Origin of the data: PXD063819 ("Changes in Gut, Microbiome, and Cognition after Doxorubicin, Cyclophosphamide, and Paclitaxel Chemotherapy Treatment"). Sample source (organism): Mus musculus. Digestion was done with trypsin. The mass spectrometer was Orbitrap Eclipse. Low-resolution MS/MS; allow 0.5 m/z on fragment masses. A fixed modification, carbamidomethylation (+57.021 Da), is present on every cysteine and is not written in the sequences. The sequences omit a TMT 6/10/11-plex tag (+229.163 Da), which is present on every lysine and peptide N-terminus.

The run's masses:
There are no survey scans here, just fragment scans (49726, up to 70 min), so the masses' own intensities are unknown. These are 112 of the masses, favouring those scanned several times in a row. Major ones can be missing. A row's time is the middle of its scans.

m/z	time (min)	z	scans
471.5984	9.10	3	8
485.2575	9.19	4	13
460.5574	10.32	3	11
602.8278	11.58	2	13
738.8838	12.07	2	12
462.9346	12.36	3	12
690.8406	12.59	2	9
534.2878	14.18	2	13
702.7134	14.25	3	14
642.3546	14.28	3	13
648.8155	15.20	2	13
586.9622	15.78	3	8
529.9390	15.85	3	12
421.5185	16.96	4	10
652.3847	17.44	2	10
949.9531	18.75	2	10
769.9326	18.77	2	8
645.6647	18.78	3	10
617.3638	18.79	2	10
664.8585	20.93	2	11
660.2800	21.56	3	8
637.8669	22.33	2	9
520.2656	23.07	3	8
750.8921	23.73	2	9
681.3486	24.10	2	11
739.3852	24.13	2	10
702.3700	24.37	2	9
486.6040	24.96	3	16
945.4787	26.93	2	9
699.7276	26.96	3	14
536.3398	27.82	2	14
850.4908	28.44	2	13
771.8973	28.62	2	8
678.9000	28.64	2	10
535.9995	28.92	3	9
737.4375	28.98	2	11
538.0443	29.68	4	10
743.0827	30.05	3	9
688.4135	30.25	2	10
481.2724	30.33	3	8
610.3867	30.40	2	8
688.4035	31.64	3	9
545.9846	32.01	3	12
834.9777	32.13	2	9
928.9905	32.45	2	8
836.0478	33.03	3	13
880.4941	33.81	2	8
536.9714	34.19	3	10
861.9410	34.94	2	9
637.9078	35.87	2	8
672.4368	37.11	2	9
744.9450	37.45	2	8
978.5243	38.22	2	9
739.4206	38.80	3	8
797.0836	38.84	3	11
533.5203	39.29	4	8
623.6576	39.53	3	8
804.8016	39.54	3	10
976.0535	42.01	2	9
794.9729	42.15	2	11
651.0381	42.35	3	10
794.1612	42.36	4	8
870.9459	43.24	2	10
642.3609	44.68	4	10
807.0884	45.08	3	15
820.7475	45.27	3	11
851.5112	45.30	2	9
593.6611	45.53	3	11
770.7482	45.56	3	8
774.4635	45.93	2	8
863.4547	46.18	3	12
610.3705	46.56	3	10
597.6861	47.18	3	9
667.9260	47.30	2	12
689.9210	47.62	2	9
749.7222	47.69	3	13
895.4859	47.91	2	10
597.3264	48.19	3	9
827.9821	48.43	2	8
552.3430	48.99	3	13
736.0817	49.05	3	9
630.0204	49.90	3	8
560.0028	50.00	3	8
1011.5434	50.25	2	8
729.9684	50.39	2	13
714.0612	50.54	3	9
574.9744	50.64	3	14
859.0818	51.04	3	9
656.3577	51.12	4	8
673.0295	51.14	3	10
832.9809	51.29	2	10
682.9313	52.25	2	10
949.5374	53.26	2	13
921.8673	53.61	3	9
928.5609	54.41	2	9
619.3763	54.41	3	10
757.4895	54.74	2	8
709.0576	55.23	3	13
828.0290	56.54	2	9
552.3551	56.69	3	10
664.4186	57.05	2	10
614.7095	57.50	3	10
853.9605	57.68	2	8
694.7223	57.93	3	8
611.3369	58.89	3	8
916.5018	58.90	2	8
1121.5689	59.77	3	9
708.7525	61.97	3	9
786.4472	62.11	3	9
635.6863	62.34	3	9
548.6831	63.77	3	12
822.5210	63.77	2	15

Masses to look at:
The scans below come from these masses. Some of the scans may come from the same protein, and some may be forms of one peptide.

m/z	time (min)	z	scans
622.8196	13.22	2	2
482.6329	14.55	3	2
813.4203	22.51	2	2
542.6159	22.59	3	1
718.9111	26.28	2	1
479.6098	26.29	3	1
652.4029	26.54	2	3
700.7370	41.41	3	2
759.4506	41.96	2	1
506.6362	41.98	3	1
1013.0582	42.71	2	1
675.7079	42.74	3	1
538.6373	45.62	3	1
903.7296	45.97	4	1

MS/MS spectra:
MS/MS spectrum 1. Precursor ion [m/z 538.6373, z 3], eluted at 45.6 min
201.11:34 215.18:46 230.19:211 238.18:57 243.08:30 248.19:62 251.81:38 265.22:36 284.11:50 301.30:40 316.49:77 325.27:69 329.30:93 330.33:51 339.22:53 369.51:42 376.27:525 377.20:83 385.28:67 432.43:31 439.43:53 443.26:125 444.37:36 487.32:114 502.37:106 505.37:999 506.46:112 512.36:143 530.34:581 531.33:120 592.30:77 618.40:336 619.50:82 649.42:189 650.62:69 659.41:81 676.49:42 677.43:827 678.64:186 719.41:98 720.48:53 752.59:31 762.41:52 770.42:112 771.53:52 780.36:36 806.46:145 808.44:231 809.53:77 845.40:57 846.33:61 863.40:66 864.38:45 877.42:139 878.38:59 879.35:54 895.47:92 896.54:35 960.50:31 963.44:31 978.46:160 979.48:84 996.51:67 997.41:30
Plausible peptides:
- VNSFMSTLEK (confidence 99%)
Explained peaks: 301.30 -> a1; 329.30 -> b1; 376.27 -> y1; 377.20 -> y1 isotope; 443.26 -> b2; 444.37 -> b2 isotope; 487.32 -> y2-H2O; 502.37 -> a3; 505.37 -> y2; 506.46 -> y2 isotope; 512.36 -> b3-H2O; 530.34 -> b3; 531.33 -> b3 isotope; 618.40 -> y3; 619.50 -> y3 isotope; 649.42 -> a4; 659.41 -> b4-H2O; 677.43 -> b4; 719.41 -> y4; 720.48 -> y4 isotope; 806.46 -> y5; 808.44 -> b5; 809.53 -> b5 isotope; 877.42 -> b6-H2O; 878.38 -> b6-H2O isotope; 895.47 -> b6; 896.54 -> b6 isotope; 978.46 -> b7-H2O; 979.48 -> b7-H2O isotope; 996.51 -> b7; 997.41 -> b7 isotope

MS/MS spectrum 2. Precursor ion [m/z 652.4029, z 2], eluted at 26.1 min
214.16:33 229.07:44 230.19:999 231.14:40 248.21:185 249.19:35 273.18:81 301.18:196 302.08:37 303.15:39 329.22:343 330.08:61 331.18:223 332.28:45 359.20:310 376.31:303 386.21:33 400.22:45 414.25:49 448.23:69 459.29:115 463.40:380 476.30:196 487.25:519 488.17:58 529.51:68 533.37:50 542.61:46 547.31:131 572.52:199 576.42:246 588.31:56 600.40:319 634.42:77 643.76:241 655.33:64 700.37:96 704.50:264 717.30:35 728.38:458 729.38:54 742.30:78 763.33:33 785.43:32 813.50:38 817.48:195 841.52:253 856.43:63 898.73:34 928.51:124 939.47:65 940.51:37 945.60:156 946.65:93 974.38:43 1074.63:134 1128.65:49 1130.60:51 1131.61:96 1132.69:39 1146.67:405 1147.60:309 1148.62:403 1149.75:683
Plausible peptides:
- QEIGALSK (confidence 98%)
Explained peaks: 376.31 -> y1; 459.29 -> a2; 463.40 -> y2; 487.25 -> b2; 488.17 -> b2 isotope; 572.52 -> a3; 576.42 -> y3; 600.40 -> b3; 643.76 -> p-H2O^2; 704.50 -> y5; 728.38 -> b5; 729.38 -> b5 isotope; 813.50 -> a6; 817.48 -> y6; 841.52 -> b6; 928.51 -> b7; 946.65 -> y7

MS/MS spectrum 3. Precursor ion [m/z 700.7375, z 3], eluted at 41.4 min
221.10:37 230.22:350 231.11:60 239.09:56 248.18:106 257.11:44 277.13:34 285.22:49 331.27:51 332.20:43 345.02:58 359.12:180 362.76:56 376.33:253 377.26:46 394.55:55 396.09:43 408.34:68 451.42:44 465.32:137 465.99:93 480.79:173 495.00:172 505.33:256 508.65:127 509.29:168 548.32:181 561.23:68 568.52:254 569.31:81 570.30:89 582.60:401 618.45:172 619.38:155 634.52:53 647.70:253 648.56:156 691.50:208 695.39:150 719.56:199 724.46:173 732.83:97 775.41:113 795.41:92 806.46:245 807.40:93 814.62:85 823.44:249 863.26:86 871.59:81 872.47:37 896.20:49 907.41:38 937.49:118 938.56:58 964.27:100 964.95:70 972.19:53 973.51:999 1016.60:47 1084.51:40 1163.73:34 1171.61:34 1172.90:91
Relative to scan 1, this peptide measures about 486.30 Da heavier. Recurring here: scan 1's y1, y2, y3, y4 and y5. Moved by the same mass: scan 1's b3 to 1016.60 (b5 here), b4 to 1163.73 (b6 here).
Plausible peptides:
- EKVNSFMSTLEK (confidence 99%)
Explained peaks: 331.27 -> a1; 359.12 -> b1; 376.33 -> y1; 377.26 -> y1 isotope; 408.34 -> b3^2; 465.32 -> b4^2; 505.33 -> y2; 509.29 -> b5^2; 582.60 -> b6^2; 618.45 -> y3; 634.52 -> y9-H2O^2; 691.50 -> b8^2; 719.56 -> y4; 806.46 -> y5; 807.40 -> y5 isotope; 863.26 -> b11^2; 871.59 -> y11^2; 937.49 -> y6; 938.56 -> y6 isotope; 1016.60 -> b5; 1084.51 -> y7; 1163.73 -> b6; 1171.61 -> y8

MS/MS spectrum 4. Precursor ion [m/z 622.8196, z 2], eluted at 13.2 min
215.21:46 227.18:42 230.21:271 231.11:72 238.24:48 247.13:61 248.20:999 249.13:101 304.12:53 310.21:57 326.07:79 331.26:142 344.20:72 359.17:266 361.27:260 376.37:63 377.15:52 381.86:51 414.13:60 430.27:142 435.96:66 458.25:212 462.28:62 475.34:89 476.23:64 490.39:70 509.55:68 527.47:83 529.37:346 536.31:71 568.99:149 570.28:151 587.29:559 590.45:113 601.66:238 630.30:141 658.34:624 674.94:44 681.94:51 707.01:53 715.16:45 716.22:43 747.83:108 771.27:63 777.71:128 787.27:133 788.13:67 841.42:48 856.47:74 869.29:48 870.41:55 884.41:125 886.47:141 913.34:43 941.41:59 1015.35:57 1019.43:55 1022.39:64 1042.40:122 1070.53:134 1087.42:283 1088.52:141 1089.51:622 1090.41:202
Plausible peptides:
- EVAEPEGER (confidence 99%)
Explained peaks: 304.12 -> y2; 331.26 -> a1; 344.20 -> y3-NH3; 359.17 -> b1; 361.27 -> y3; 430.27 -> a2; 458.25 -> b2; 529.37 -> b3; 570.28 -> y5-NH3; 587.29 -> y5; 658.34 -> b4; 787.27 -> y7; 788.13 -> y7 isotope; 856.47 -> a6; 884.41 -> b6; 886.47 -> y8; 941.41 -> b7; 1070.53 -> b8

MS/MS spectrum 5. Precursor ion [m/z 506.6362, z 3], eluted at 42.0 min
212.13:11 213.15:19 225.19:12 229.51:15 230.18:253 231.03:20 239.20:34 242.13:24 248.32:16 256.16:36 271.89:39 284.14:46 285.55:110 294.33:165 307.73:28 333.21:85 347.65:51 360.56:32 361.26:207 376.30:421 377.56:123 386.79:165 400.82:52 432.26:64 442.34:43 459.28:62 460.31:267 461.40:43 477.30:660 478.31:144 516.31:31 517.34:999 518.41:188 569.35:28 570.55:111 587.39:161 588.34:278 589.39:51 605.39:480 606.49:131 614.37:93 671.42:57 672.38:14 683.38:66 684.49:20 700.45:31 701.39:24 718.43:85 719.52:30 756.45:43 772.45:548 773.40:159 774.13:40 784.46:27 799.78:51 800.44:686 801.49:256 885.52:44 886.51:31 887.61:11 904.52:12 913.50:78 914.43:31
Plausible peptides:
- EIEAAGLQTK (confidence 99%)
Explained peaks: 239.20 -> y2^2; 376.30 -> y1; 400.82 -> b6^2; 460.31 -> y2-NH3; 461.40 -> y2-NH3 isotope; 477.30 -> y2; 478.31 -> y2 isotope; 587.39 -> y3-H2O; 588.34 -> y3-NH3; 589.39 -> y3-NH3 isotope; 605.39 -> y3; 606.49 -> y3 isotope; 700.45 -> y4-H2O; 718.43 -> y4; 719.52 -> y4 isotope; 800.44 -> b6; 801.49 -> b6 isotope; 913.50 -> b7; 914.43 -> b7 isotope

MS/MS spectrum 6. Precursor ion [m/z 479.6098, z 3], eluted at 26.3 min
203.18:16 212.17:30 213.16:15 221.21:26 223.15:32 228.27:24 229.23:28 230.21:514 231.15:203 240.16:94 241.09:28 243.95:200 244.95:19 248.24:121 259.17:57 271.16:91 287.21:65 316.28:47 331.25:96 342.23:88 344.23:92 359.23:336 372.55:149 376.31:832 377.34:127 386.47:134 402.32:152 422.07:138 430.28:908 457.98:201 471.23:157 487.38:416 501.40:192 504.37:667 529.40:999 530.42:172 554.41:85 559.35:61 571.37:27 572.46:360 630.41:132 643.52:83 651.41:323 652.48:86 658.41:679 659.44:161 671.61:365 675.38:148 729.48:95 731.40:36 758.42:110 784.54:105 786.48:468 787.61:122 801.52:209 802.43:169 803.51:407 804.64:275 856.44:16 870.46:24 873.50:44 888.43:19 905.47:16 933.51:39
Plausible peptides:
- EAVEQFQK (confidence 99%)
Explained peaks: 331.25 -> a1; 359.23 -> b1; 376.31 -> y1; 377.34 -> y1 isotope; 402.32 -> a2; 430.28 -> b2; 487.38 -> y2-NH3; 501.40 -> a3; 504.37 -> y2; 529.40 -> b3; 530.42 -> b3 isotope; 651.41 -> y3; 652.48 -> y3 isotope; 658.41 -> b4; 659.44 -> b4 isotope; 786.48 -> b5; 787.61 -> b5 isotope; 933.51 -> b6

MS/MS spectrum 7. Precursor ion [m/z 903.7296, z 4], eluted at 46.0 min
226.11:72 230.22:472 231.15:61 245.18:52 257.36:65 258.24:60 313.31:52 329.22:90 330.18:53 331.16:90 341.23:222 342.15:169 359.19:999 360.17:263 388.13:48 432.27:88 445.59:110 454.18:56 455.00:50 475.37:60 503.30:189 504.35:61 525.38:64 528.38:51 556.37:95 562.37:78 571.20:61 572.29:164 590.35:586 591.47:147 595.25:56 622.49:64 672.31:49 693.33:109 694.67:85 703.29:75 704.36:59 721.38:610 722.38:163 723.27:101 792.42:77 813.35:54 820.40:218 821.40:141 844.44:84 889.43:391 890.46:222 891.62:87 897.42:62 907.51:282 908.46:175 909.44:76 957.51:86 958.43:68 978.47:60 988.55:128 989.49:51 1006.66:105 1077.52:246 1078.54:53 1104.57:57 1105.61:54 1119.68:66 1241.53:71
Plausible peptides:
- TTASMVSVLPQDPTKPCVHFLTATPDPSR (confidence 99%)
Explained peaks: 245.18 -> y2-NH3; 331.16 -> b1; 341.23 -> y3-H2O; 359.19 -> y3; 360.17 -> y3 isotope; 432.27 -> b2; 475.37 -> a3; 503.30 -> b3; 504.35 -> b3 isotope; 562.37 -> a4; 571.20 -> y5; 572.29 -> b4-H2O; 590.35 -> b4; 591.47 -> b4 isotope; 672.31 -> y6; 703.29 -> b5-H2O; 721.38 -> b5; 722.38 -> b5 isotope; 792.42 -> a6; 820.40 -> b6; 821.40 -> b6 isotope; 844.44 -> y8; 889.43 -> b7-H2O; 890.46 -> b7-H2O isotope; 907.51 -> b7; 908.46 -> b7 isotope; 957.51 -> y9; 988.55 -> b8-H2O; 989.49 -> b8-H2O isotope; 1006.66 -> b8; 1077.52 -> y17^2; 1104.57 -> y10; 1119.68 -> b9; 1241.53 -> y11

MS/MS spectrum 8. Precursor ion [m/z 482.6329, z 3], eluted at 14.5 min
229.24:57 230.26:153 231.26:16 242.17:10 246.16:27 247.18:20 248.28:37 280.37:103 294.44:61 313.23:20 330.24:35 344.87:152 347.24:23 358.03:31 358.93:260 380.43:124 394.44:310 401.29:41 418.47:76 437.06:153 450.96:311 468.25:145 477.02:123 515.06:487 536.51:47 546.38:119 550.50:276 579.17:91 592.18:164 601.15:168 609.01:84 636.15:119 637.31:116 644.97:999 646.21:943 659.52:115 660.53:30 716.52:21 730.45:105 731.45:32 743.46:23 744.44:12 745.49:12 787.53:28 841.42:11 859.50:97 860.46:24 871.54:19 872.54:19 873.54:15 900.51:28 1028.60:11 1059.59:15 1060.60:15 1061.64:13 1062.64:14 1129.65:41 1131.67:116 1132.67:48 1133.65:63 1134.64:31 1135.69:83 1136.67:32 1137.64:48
Plausible peptides:
- KEAIQATAR (confidence 99%)
Explained peaks: 229.24 -> y2-NH3; 246.16 -> y2; 294.44 -> b1^2; 347.24 -> y3; 358.93 -> b2^2; 394.44 -> b3^2; 401.29 -> y4-NH3; 418.47 -> y4; 450.96 -> b4^2; 477.02 -> p-H2O^3; 515.06 -> b5^2; 546.38 -> y5; 550.50 -> b6^2; 592.18 -> b7-H2O^2; 601.15 -> b7^2; 659.52 -> y6; 660.53 -> y6 isotope; 716.52 -> b2; 730.45 -> y7; 731.45 -> y7 isotope; 787.53 -> b3; 859.50 -> y8; 860.46 -> y8 isotope; 900.51 -> b4; 1028.60 -> b5

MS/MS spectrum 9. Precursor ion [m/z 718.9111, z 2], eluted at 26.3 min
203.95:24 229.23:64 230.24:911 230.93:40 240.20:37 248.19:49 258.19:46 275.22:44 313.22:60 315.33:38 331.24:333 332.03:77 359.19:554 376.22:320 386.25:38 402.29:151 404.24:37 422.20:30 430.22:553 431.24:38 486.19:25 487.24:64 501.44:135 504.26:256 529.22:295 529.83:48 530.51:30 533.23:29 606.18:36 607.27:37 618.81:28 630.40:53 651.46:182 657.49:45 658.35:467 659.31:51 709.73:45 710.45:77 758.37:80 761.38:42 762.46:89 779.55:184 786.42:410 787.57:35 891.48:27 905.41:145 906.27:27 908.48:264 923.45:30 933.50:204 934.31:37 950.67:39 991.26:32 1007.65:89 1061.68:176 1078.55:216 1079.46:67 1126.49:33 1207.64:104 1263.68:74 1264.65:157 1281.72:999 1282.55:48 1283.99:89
The same neutral mass as scan 6, at another charge and at about the same time. Recurring here: scan 6's b1, b2, b3, b4, b5, b6, y1 and y3.
Plausible peptides:
- EAVEQFQK (confidence 99%)
Explained peaks: 331.24 -> a1; 359.19 -> b1; 376.22 -> y1; 402.29 -> a2; 430.22 -> b2; 431.24 -> b2 isotope; 487.24 -> y2-NH3; 501.44 -> a3; 504.26 -> y2 or y6^2; 529.22 -> b3; 630.40 -> a4; 651.46 -> y3; 658.35 -> b4; 659.31 -> b4 isotope; 758.37 -> a5; 762.46 -> y4-NH3; 779.55 -> y4; 786.42 -> b5; 787.57 -> b5 isotope; 891.48 -> y5-NH3; 905.41 -> a6; 908.48 -> y5; 933.50 -> b6; 934.31 -> b6 isotope; 1007.65 -> y6; 1061.68 -> b7; 1078.55 -> y7; 1079.46 -> y7 isotope

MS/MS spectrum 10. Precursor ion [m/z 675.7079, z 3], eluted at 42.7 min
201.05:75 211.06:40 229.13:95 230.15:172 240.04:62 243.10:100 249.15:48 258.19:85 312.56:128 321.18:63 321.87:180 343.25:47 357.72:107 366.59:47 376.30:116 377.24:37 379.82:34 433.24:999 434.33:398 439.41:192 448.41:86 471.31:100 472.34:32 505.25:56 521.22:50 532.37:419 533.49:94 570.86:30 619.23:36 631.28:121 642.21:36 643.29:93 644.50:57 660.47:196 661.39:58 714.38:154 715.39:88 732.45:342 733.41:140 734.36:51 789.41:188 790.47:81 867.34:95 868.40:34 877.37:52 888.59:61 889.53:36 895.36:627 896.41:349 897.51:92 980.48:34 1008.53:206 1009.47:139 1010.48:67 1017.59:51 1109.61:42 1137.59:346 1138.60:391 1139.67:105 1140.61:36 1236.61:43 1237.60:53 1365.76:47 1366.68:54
Plausible peptides:
- LQCTYIEVEQVGK (confidence 99%)
Explained peaks: 343.25 -> b1; 376.30 -> y1; 377.24 -> y1 isotope; 433.24 -> y2; 434.33 -> y2 isotope; 448.41 -> b5^2; 471.31 -> b2; 472.34 -> b2 isotope; 532.37 -> y3; 533.49 -> y3 isotope; 631.28 -> b3; 660.47 -> y4; 661.39 -> y4 isotope; 714.38 -> b4-H2O; 732.45 -> b4; 733.41 -> b4 isotope; 789.41 -> y5; 790.47 -> y5 isotope; 877.37 -> b5-H2O; 888.59 -> y6; 889.53 -> y6 isotope; 895.36 -> b5; 896.41 -> b5 isotope; 1008.53 -> b6; 1009.47 -> b6 isotope; 1017.59 -> y7; 1137.59 -> b7; 1236.61 -> b8; 1365.76 -> b9

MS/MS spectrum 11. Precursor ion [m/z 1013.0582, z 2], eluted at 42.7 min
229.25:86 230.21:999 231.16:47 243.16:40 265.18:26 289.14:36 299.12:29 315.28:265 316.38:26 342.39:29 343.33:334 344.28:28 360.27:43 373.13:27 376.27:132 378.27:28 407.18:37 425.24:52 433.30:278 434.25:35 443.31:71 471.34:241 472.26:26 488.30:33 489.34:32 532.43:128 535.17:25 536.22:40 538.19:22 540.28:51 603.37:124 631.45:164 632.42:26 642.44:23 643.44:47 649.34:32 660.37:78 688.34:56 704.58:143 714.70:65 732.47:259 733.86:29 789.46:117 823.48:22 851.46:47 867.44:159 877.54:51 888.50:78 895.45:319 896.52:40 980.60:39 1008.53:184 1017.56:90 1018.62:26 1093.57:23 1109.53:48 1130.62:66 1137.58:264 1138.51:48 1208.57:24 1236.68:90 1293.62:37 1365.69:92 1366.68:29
The same neutral mass as scan 10, in a different charge state and at about the same time. Shared peaks include that scan's b9, y1, y2, y3, y4, y5, y6 and y7.
Plausible peptides:
- LQCTYIEVEQVGK (confidence 99%)
Explained peaks: 315.28 -> a1; 343.33 -> b1; 376.27 -> y1; 433.30 -> y2; 434.25 -> y2 isotope; 443.31 -> a2; 471.34 -> b2; 472.26 -> b2 isotope; 532.43 -> y3; 603.37 -> a3; 631.45 -> b3; 632.42 -> b3 isotope; 642.44 -> y4-H2O; 643.44 -> y4-NH3; 660.37 -> y4; 732.47 -> b4; 789.46 -> y5; 867.44 -> a5; 877.54 -> b5-H2O; 888.50 -> y6; 895.45 -> b5; 896.52 -> b5 isotope; 980.60 -> a6; 1008.53 -> b6; 1017.56 -> y7; 1018.62 -> y7 isotope; 1130.62 -> y8; 1137.58 -> b7; 1138.51 -> b7 isotope; 1236.68 -> b8; 1365.69 -> b9; 1366.68 -> b9 isotope

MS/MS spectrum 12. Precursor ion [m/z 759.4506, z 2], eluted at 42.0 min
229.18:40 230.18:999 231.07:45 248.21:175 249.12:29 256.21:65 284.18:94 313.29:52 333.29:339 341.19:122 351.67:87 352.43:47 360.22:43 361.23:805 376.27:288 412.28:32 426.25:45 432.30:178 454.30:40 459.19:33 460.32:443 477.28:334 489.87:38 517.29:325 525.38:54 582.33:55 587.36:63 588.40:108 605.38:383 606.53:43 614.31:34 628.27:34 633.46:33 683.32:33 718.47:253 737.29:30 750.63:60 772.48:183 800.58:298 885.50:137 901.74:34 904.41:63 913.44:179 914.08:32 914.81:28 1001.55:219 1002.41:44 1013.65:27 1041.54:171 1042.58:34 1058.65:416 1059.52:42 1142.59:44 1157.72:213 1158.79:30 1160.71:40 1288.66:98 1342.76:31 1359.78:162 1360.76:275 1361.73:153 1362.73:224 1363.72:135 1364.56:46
The same neutral mass as scan 5, in a different charge state and at about the same time. Recurring here: scan 5's b6, b7, y1, y2, y3 and y4.
Plausible peptides:
- EIEAAGLQTK (confidence 99%)
Explained peaks: 376.27 -> y1; 454.30 -> b2-H2O; 460.32 -> y2-NH3; 477.28 -> y2; 587.36 -> y3-H2O; 588.40 -> y3-NH3; 605.38 -> y3; 606.53 -> y3 isotope; 718.47 -> y4; 750.63 -> p-H2O^2; 772.48 -> a6; 800.58 -> b6; 885.50 -> a7; 913.44 -> b7; 1013.65 -> a8; 1041.54 -> b8; 1042.58 -> b8 isotope; 1142.59 -> b9

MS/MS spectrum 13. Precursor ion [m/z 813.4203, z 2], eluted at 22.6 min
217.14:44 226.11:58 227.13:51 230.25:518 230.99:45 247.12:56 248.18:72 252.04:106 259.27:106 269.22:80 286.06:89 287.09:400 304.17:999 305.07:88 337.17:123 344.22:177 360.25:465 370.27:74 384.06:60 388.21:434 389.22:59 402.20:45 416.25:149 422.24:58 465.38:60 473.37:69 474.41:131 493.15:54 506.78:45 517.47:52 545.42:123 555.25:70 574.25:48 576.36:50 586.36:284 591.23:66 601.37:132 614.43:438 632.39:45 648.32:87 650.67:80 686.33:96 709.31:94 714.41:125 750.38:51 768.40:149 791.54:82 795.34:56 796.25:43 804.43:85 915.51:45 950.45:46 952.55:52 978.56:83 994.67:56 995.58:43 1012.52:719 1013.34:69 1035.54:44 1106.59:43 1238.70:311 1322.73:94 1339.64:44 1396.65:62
Plausible peptides:
- GTPEPGPLGATDER (confidence 99%)
Explained peaks: 259.27 -> a1; 287.09 -> b1; 304.17 -> y2; 360.25 -> a2; 370.27 -> b2-H2O; 388.21 -> b2; 389.22 -> b2 isotope; 402.20 -> y3-NH3; 506.78 -> y10^2; 574.25 -> y5-NH3; 586.36 -> a4; 591.23 -> y5; 614.43 -> b4; 648.32 -> y6; 750.38 -> b6-H2O; 768.40 -> b6; 804.43 -> p-H2O^2; 915.51 -> y9; 978.56 -> b8; 1012.52 -> y10; 1013.34 -> y10 isotope; 1035.54 -> b9; 1106.59 -> b10; 1238.70 -> y12; 1322.73 -> b12; 1339.64 -> y13

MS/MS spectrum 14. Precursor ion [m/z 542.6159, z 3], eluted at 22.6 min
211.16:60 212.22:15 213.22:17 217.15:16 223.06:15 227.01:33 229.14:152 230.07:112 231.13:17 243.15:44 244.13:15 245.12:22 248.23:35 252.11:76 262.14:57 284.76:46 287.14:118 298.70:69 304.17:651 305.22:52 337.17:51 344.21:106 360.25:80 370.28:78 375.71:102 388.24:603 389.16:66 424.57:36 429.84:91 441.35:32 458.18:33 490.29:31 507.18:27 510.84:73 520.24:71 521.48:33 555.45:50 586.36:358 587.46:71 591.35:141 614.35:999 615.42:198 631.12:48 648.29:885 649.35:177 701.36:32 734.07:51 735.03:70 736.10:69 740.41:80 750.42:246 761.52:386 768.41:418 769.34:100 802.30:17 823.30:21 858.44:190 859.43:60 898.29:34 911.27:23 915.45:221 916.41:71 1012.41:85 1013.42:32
The same neutral mass as scan 13, in a different charge state and at about the same time. The peaks in common include scan 13's b2, b4, b6, y2, y5, y6, y9 and y10.
Plausible peptides:
- GTPEPGPLGATDER (confidence 99%)
Explained peaks: 287.14 -> b1; 304.17 -> y2; 360.25 -> a2; 370.28 -> b2-H2O; 388.24 -> b2; 389.16 -> b2 isotope; 429.84 -> y8^2; 458.18 -> y9^2; 520.24 -> y4; 586.36 -> a4; 591.35 -> y5; 614.35 -> b4; 615.42 -> b4 isotope; 648.29 -> y6; 649.35 -> y6 isotope; 740.41 -> a6; 750.42 -> b6-H2O; 761.52 -> y7; 768.41 -> b6; 769.34 -> b6 isotope; 858.44 -> y8; 859.43 -> y8 isotope; 915.45 -> y9; 916.41 -> y9 isotope; 1012.41 -> y10; 1013.42 -> y10 isotope

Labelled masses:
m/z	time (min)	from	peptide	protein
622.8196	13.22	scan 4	EVAEPEGER	Smarcc2
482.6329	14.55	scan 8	KEAIQATAR	Dnpep
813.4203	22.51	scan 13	GTPEPGPLGATDER	Dnpep
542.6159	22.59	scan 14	GTPEPGPLGATDER	Dnpep
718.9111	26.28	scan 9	EAVEQFQK	Apoa4
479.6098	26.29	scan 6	EAVEQFQK	Apoa4
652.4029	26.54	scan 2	QEIGALSK	Cenpe
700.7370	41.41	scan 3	EKVNSFMSTLEK	Apoa4
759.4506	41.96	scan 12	EIEAAGLQTK	Cenpe
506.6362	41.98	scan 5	EIEAAGLQTK	Cenpe
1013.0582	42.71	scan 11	LQCTYIEVEQVGK	Scrn2
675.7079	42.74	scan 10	LQCTYIEVEQVGK	Scrn2
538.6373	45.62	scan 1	VNSFMSTLEK	Apoa4
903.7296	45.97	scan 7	TTASMVSVLPQDPTKPCVHFLTATPDPSR	Scrn2

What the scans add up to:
- Scans 1, 3, 6 and 9: 3 peptides of Apolipoprotein A-IV (Apoa4, P06728). These scans cover residues 44-51 and 349-360 of its 395 residues.
- Scans 2, 5 and 12: 2 peptides of Centromere-associated protein E (Cenpe, E9QKK1). These scans cover residues 845-852 and 1220-1229 of its 2471 residues.
- Scans 7, 10 and 11: 2 peptides of Secernin-2 (Scrn2, Q8VCA8). These scans cover residues 57-69 and 285-313 of its 425 residues.
- Scans 8, 13 and 14: 2 peptides of Aspartyl aminopeptidase (Dnpep, Q9Z2W0). These scans cover residues 9-17 and 200-213 of its 473 residues.